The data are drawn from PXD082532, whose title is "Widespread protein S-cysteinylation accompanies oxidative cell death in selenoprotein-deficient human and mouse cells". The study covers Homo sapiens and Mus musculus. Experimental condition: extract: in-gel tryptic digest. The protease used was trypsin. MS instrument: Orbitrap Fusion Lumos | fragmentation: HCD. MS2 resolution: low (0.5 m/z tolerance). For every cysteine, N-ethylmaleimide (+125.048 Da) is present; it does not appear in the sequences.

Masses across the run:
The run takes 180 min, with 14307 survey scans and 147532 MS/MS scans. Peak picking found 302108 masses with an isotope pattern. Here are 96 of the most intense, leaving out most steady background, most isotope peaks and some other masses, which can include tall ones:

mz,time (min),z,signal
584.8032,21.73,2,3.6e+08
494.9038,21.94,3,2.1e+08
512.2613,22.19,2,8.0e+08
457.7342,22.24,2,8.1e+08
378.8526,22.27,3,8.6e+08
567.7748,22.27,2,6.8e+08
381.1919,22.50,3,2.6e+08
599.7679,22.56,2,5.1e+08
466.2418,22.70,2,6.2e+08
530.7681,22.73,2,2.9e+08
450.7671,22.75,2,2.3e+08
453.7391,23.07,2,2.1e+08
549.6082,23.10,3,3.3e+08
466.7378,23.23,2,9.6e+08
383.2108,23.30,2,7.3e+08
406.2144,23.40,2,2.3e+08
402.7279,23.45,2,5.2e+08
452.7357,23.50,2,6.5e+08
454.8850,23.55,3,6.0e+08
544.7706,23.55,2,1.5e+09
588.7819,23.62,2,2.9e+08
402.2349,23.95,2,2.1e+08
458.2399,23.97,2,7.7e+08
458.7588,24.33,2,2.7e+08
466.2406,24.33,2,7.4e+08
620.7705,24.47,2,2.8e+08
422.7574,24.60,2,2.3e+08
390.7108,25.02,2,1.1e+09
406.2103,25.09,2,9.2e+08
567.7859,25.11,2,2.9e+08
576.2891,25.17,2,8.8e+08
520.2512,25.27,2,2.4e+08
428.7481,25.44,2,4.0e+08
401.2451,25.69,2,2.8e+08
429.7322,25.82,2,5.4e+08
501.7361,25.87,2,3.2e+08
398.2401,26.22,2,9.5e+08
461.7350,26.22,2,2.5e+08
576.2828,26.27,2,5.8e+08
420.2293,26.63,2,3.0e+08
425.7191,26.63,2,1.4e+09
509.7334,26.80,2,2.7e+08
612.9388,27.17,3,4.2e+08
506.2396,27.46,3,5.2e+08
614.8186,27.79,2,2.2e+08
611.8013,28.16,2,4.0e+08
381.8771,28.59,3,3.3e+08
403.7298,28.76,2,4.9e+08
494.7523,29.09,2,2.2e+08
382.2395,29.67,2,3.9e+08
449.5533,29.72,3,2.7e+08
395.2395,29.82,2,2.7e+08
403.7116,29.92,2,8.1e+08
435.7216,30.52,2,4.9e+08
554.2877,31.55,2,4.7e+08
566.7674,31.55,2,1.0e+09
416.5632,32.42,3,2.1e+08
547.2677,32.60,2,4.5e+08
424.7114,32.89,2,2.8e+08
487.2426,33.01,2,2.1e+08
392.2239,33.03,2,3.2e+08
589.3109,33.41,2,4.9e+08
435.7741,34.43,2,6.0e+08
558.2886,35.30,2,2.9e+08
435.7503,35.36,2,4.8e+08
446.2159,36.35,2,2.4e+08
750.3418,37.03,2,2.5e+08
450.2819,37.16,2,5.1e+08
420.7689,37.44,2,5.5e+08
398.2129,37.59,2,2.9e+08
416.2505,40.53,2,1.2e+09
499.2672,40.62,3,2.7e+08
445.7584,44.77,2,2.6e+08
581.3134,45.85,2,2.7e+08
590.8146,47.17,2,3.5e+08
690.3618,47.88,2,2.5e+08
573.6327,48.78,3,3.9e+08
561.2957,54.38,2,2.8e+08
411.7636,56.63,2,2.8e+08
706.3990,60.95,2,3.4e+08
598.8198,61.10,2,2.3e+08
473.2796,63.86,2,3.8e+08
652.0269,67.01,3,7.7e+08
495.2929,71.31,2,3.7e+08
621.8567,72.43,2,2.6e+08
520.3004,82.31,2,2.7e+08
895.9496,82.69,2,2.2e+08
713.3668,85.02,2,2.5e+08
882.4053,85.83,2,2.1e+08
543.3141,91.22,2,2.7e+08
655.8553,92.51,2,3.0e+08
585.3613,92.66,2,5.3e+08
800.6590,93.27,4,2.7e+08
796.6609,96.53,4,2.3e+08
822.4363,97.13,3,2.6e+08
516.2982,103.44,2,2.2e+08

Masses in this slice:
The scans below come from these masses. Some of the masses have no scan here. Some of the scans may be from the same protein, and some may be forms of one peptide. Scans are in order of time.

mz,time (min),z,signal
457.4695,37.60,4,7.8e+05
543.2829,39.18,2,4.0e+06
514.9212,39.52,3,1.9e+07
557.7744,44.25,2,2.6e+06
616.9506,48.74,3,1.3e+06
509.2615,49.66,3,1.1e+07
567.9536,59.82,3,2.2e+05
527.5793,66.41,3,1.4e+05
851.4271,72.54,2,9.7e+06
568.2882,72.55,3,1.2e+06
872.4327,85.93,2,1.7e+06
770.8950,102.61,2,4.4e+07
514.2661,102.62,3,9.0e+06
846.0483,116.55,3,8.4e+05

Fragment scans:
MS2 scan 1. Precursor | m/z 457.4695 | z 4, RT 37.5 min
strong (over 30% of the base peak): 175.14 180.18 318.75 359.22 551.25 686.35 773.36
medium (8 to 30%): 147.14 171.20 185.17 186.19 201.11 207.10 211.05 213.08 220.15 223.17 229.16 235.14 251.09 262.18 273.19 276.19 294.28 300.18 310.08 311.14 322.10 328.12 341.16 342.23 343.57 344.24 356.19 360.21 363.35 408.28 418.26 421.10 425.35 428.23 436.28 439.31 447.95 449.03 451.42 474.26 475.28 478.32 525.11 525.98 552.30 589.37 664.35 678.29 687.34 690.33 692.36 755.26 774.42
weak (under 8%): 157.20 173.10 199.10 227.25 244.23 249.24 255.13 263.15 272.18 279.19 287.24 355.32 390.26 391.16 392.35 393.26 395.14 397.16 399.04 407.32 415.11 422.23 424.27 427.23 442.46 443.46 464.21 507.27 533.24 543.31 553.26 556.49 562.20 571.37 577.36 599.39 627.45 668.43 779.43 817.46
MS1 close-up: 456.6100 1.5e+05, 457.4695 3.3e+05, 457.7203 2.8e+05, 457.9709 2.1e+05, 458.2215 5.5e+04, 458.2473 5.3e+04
Top candidate: SGKYDLDFKSPDDPSR (99%)
Peaks accounted for: y1 (175.14), y3++ (180.18), b3-H2O (255.13), y2 (262.18), b3 (273.19), b5++ (276.19), y3-H2O (341.16), y3-NH3 (342.23), y3 (359.22), y3 iso1 (360.21), b4-H2O (418.26), b4 (436.28), y8++ (451.42), y4 (474.26), b5-H2O (533.24), b5 (551.25), b5 iso1 (552.30), y5 (589.37), b6 (664.35), y6 (686.35), y6 iso1 (687.34), y7 (773.36), y7 iso1 (774.42), b7 (779.43)

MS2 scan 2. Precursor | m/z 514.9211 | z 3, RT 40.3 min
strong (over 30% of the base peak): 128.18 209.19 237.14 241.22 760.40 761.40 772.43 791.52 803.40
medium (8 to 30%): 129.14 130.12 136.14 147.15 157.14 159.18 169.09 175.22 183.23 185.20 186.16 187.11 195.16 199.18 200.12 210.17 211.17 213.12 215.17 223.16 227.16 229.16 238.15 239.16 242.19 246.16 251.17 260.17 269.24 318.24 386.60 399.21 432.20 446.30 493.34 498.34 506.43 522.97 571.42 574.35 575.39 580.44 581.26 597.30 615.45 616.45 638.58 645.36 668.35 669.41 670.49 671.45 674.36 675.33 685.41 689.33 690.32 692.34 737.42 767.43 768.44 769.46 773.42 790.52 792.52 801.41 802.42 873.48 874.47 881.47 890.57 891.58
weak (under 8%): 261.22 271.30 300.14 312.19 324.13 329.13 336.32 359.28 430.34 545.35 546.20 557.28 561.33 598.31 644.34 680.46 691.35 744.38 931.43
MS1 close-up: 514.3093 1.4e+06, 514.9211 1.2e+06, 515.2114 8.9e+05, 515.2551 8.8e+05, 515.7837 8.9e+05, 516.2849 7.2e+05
Top candidate: no peptide assigned

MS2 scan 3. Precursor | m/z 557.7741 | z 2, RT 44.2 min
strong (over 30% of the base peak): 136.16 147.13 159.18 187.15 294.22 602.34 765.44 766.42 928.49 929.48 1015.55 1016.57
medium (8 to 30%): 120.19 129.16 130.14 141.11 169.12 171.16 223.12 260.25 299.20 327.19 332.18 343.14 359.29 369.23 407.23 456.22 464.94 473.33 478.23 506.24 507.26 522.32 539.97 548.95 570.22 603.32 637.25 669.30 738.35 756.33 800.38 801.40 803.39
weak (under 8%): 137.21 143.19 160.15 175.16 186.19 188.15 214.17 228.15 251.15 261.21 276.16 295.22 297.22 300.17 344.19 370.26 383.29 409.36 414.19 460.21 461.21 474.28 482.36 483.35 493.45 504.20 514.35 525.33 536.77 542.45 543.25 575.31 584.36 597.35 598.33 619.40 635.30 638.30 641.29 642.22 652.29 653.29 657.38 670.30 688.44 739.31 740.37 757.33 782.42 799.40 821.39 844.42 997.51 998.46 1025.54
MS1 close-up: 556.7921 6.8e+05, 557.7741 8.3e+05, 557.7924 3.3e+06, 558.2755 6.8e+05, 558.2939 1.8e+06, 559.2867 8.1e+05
Top candidate: [+42.0106]-SGKYDLDFK (70%); anything else (30%)
Peaks accounted for: immonium F (120.19), y1-H2O (129.16), immonium Y (136.16), y1 (147.13), a2 (159.18), b2-H2O (169.12), b2 (187.15), y2-H2O (276.16), y2 (294.22), b3-H2O (297.22), y3 (409.36), b4-H2O (460.21), y7++ (464.94), b4 (478.23), y4 (522.32), precursor-H2O++ (548.95), b5-H2O (575.31), y5-H2O (619.40), y5 (637.25), y5 iso1 (638.30), b6-H2O (688.44), y6-H2O (782.42), y6 (800.38), y6 iso1 (801.40), b7-H2O (803.39), b7 (821.39), y7 (928.49), y7 iso1 (929.48)

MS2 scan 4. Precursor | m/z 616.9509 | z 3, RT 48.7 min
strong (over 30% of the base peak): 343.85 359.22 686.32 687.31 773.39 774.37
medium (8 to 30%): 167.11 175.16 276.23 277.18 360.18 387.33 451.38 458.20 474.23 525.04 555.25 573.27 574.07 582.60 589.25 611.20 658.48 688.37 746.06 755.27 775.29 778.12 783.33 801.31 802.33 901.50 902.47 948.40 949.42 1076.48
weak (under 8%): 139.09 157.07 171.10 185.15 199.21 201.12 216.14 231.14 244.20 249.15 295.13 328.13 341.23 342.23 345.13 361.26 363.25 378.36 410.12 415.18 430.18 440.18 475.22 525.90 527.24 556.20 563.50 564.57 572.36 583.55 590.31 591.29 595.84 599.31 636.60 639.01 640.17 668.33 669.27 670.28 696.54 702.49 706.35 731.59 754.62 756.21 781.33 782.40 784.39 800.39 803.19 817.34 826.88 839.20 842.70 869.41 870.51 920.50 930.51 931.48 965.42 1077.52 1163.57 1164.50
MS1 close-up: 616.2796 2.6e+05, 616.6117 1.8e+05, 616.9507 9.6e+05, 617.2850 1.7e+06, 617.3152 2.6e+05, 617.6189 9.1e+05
Top candidate: no reliable match

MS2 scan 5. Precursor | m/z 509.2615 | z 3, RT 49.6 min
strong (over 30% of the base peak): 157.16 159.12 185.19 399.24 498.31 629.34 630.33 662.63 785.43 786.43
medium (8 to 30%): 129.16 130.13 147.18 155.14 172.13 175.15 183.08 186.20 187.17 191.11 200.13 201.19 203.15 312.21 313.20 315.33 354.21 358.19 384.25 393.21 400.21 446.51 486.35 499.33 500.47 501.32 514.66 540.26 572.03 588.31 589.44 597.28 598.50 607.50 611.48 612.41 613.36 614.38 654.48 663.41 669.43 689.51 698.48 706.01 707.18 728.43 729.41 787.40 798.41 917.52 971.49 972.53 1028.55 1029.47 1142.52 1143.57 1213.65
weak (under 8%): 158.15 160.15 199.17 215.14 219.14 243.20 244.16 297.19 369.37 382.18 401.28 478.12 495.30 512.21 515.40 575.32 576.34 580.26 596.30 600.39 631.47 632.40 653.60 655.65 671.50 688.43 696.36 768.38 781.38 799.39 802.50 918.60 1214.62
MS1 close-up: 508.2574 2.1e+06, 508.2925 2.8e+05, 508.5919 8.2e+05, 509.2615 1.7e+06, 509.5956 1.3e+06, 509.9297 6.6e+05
Top candidate: LAQANGWGVMVSHR (99%)
Peaks accounted for: a2 or y1-H2O (157.16), immonium W (159.12), y1 (175.15), b2 (185.19), y3++ (200.13), y2 (312.21), b3 (313.20), y5++ (315.33), y3-NH3 (382.18), b4 (384.25), y7++ (393.21), y3 (399.24), y3 iso1 (400.21), y8++ (486.35), y4 or b5 (498.31), y9++ or b10++ (514.66), y10++ (572.03), y11++ (607.50), y5 (629.34), y5 iso1 (630.33), y12++ (671.50), y13++ (707.18), y6 (728.43), y6 iso1 (729.41), y7-NH3 (768.38), b8-NH3 (781.38), y7 (785.43), y7 iso1 (786.43), b8 (798.41), y8 (971.49), y8 iso1 (972.53), y9 or b10 (1028.55), y10 (1142.52), y10 iso1 (1143.57), y11 (1213.65)

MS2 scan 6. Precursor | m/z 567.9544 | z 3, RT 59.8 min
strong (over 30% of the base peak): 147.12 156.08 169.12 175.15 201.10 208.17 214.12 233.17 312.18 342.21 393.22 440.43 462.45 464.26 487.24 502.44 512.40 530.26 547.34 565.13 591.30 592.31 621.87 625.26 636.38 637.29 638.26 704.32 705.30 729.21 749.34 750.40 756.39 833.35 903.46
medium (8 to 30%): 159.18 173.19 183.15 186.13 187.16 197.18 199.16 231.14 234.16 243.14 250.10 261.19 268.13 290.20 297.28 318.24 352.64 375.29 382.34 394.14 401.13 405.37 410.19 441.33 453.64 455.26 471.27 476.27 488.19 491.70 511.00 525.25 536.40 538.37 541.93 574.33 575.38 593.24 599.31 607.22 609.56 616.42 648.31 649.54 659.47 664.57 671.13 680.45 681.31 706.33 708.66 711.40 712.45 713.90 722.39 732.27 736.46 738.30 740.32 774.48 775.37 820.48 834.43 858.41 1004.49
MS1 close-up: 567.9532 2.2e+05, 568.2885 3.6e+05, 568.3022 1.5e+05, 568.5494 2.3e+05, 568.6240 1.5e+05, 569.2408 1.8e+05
Top candidate: VNQIGSVTESLQACK (75%); VNQIGSVTESIQACK (15%)
These differ only by I and L, which have the same mass.
Peaks accounted for (best match): y1 (147.12), a2 (186.13), b2 (214.12), b3 (342.21), y2 (375.29), b4 (455.26), b5 (512.40), b11++ (565.13), y4 (574.33), b6 (599.31), b13++ (664.57), y6 (774.48), y7 (903.46), y8 (1004.49)

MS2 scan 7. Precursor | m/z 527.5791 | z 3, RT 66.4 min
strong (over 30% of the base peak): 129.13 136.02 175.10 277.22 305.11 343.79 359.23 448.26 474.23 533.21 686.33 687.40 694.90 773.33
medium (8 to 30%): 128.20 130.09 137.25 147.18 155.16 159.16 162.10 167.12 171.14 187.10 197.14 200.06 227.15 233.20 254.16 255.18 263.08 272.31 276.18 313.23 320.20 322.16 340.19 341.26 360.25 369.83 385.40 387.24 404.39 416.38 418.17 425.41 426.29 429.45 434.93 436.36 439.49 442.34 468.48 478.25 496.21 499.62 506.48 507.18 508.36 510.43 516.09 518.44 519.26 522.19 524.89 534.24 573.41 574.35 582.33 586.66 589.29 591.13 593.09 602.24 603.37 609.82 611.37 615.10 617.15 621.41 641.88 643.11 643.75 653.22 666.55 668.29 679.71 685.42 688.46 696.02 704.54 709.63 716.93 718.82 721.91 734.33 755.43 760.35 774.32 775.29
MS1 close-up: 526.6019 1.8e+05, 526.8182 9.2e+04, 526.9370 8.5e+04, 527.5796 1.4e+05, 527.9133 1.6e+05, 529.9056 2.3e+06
Against scan 1, the neutral mass is about 246.13 Da lighter. Shared peaks include that scan's y1, y3, y4, y5, y6 and y7. Moved by the same mass: that scan's b5 to 305.11 (b2 here), b6 to 418.17 (b3 here), b7 to 533.21 (b4 here).
Top candidate: [+26.0157]-YDLDFKSPDDPSR (90%)
Peaks accounted for: immonium Y (136.02), a1 (162.10), y1 (175.10), a2 (277.22), b2 (305.11), y6++ (343.79), y3 (359.23), y3 iso1 (360.25), y7++ (387.24), b3 (418.17), b7++ (448.26), y4 (474.23), y9++ (524.89), b4 (533.21), b4 iso1 (534.24), y10++ (582.33), y5 (589.29), y6 (686.33), y6 iso1 (687.40), b12-H2O++ (694.90), y7 (773.33), y7 iso1 (774.32)

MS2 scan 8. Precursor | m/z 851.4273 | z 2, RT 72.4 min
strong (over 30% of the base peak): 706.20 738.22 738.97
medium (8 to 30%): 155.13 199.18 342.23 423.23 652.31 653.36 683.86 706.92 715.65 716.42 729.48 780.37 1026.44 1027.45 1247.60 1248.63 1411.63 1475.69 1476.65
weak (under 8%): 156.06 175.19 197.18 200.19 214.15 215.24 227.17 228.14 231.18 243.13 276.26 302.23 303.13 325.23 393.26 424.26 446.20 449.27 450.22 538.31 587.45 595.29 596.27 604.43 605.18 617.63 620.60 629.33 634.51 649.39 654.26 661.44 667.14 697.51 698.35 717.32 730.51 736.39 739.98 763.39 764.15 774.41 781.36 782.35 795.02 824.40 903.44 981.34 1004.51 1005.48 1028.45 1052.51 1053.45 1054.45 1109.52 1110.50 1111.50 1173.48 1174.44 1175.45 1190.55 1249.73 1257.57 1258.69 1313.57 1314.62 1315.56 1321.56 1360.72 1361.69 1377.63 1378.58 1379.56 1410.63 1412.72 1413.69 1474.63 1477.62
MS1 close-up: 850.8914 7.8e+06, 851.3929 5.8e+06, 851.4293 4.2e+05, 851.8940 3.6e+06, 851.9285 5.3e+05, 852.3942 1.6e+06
Top candidate: VNQIGSVTESLQACK (75%); VNQIGSVTESIQACK (15%)
These differ only by I and L, which have the same mass.
Peaks accounted for (best match): b2-NH3 (197.18), b2 (214.15), b3-NH3 (325.23), b3 (342.23), y3 (446.20), y6 (774.41), y7 (903.44), y8 (1004.51), y8 iso1 (1005.48), y10-NH3 (1173.48), y10 (1190.55), y11 (1247.60), y11 iso1 (1248.63), y12 (1360.72)

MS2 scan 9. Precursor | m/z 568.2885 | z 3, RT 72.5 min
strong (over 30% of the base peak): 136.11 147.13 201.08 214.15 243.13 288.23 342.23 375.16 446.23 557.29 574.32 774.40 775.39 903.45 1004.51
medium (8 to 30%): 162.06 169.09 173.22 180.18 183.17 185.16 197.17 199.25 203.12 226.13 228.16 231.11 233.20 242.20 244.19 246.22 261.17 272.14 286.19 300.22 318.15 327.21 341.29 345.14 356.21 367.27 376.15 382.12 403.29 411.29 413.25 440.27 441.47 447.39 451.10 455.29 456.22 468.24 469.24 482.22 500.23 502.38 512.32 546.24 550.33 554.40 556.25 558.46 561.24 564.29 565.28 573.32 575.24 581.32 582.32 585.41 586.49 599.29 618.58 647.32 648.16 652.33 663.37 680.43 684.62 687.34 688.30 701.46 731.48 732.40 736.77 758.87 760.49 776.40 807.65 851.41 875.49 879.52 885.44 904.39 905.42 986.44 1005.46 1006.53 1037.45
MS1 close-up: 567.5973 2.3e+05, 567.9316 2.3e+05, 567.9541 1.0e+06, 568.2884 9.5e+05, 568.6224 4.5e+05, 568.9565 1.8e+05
Top candidate: VNQIGSVTESLQACK as its M+1 isotope (65%); VNQIGSVTESIQACK as its M+1 isotope (30%)
These differ only by I and L, which have the same mass.
Peaks accounted for (best match): y1 (147.13), b2 (214.15), b3 (342.23), y2 (375.16), y3 (446.23), y3 iso1 (447.39), b4 (455.29), b5 (512.32), y4-NH3 (557.29), y4 (574.32), y4 iso1 (575.24), b6-H2O (581.32), b6 (599.29), y5 (687.34), y5 iso1 (688.30), y6 (774.40), y6 iso1 (775.39), y7 (903.45), y7 iso1 (904.39), y8 (1004.51), y8 iso1 (1005.46)

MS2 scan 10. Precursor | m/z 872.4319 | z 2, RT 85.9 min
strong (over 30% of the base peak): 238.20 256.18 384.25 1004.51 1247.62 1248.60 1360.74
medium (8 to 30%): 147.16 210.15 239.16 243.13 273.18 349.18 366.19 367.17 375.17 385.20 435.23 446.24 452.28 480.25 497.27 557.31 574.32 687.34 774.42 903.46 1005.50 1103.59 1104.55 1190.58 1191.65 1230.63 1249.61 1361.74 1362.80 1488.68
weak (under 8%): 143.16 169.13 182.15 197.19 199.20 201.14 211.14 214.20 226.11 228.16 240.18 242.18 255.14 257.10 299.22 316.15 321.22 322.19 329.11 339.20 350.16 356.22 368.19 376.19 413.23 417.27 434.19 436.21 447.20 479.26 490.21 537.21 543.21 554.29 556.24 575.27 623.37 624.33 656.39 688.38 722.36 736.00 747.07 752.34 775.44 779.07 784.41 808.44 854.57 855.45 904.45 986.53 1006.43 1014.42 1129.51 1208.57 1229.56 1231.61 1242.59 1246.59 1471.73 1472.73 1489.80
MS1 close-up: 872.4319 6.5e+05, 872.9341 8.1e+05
Top candidate: [+42.0106]-VNQIGSVTESLQACK (30%); [+42.0106]-VNQIGSVTESIQACK (15%); anything else (55%)
These differ only by I and L, which have the same mass.
Peaks accounted for (best match): y1 (147.16), a2 (228.16), b2-H2O (238.20), b2 (256.18), a3 (356.22), b3-H2O (366.19), b3-NH3 (367.17), b3-NH3 iso1 (368.19), y2 (375.17), y2 iso1 (376.19), b3 (384.25), b3 iso1 (385.20), y3 (446.24), y3 iso1 (447.20), y7++ (452.28), b4-H2O (479.26), b4-NH3 (480.25), b4 (497.27), b5-NH3 (537.21), b5 (554.29), y4-H2O (556.24), y4-NH3 (557.31), y4 (574.32), y4 iso1 (575.27), b6-H2O (623.37), y5 (687.34), y5 iso1 (688.38), b7-H2O (722.36), y6 (774.42), y6 iso1 (775.44), y7 (903.46), y7 iso1 (904.45), y8-H2O (986.53), y8 (1004.51), y8 iso1 (1005.50), y9 (1103.59), y9 iso1 (1104.55), y10 (1190.58), y10 iso1 (1191.65), y11-H2O (1229.56), y11-NH3 (1230.63), y11-NH3 iso1 (1231.61), y11 (1247.62), y11 iso1 (1248.60), y12 (1360.74), y12 iso1 (1361.74), y13-NH3 (1471.73), y13-NH3 iso1 (1472.73), y13 (1488.68), y13 iso1 (1489.80)

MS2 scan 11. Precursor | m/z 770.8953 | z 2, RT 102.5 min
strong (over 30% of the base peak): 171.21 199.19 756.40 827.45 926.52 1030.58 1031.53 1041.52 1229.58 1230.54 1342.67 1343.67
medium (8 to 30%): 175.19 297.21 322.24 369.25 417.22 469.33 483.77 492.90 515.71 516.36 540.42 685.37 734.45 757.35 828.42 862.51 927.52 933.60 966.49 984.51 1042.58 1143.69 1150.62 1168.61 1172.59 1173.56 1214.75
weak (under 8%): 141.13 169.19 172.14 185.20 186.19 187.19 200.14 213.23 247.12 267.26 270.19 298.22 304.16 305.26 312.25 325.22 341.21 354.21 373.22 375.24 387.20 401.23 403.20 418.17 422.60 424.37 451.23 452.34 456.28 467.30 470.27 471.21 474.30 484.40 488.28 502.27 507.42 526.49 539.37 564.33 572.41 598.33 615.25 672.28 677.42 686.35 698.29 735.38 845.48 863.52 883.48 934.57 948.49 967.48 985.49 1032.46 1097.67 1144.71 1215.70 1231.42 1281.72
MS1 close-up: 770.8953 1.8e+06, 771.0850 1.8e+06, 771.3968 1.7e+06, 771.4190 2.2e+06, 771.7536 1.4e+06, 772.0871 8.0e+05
Top candidate: VVIGMDVAASEFFR (99%)
Peaks accounted for: a2 (171.21), y1 (175.19), b2 (199.19), y2-H2O (304.16), b3 (312.25), y2 (322.24), a4 (341.21), b4 (369.25), y3-H2O (451.23), y3 (469.33), y4 (598.33), y5 (685.37), y5 iso1 (686.35), y6 (756.40), y6 iso1 (757.35), y7 (827.45), y7 iso1 (828.42), y8 (926.52), y8 iso1 (927.52), y9 (1041.52), y9 iso1 (1042.58), y10 (1172.59), y10 iso1 (1173.56), y11 (1229.58), y11 iso1 (1230.54), y12 (1342.67), y12 iso1 (1343.67)

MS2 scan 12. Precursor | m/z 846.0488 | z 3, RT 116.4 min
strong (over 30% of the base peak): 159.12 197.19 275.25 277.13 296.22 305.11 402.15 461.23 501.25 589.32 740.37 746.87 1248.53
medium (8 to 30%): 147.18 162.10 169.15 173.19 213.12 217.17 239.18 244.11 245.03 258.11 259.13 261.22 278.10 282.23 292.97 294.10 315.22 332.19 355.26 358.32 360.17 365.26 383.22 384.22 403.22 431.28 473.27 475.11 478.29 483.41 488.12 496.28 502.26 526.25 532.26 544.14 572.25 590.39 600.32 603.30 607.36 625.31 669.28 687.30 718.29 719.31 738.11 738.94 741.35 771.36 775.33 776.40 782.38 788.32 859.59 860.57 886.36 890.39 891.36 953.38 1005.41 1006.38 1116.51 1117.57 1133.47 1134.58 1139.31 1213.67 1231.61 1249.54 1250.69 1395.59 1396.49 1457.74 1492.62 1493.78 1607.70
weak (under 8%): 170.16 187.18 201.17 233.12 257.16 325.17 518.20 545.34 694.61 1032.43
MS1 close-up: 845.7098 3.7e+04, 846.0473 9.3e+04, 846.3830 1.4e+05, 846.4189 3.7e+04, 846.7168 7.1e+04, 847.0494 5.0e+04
Top candidate: [+26.0157]-DYPVVSIEDPFDQDDWGAWQK (85%); anything else (15%)
Peaks accounted for: y1 (147.18), immonium W (159.12), y2-H2O (257.16), y2-NH3 (258.11), y2 (275.25), a2 (277.13), b2 (305.11), b3 (402.15), b3 iso1 (403.22), y3 (461.23), a4 (473.27), b4 (501.25), b4 iso1 (502.26), y4 (532.26), y5 (589.32), y5 iso1 (590.39), b5 (600.32), b6-H2O (669.28), b6 (687.30), y12++ (746.87), y6 (775.33), y6 iso1 (776.40), b7-H2O (782.38), y7 (890.39), y7 iso1 (891.36), y8 (1005.41), y8 iso1 (1006.38), y19++ or y9-NH3 (1116.51), y9 (1133.47), y9 iso1 (1134.58), y10 (1248.53), y10 iso1 (1249.54), y11 (1395.59), y11 iso1 (1396.49), y12 (1492.62), y12 iso1 (1493.78), y13 (1607.70)

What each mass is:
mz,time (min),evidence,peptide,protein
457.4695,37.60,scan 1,SGKYDLDFKSPDDPSR,ENO1
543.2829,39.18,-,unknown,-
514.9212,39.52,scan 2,unknown,-
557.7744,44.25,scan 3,[+42.0106]-SGKYDLDFK (uncertain),"ENO1, if the peptide is right"
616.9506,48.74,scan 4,unknown,-
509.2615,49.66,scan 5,LAQANGWGVMVSHR,ENO1
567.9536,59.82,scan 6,VNQIGSVTESLQACK (I or L uncertain),ENO1 (or a close relative)
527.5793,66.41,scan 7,[+26.0157]-YDLDFKSPDDPSR,ENO1
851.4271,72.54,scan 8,VNQIGSVTESLQACK (I or L uncertain),ENO1 (or a close relative)
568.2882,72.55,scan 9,VNQIGSVTESLQACK as its M+1 isotope (I or L uncertain),ENO1 (or a close relative)
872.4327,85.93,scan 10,[+42.0106]-VNQIGSVTESLQACK (only a guess),"ENO1 (or a close relative), if the peptide is right"
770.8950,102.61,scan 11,VVIGMDVAASEFFR,ENO1
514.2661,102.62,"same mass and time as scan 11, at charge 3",VVIGMDVAASEFFR,ENO1
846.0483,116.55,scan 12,[+26.0157]-DYPVVSIEDPFDQDDWGAWQK,ENO1

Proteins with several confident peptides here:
- Scans 1, 5, 6, 7, 8, 9, 11 and 12: 6 peptides of Alpha-enolase (ENO1, P06733, Homo sapiens). These scans cover residues 240-269, 286-306 and 344-372 of its 434 residues. 1 of the peptides could also come from a close relative. Scans 3 and 10 may belong here too.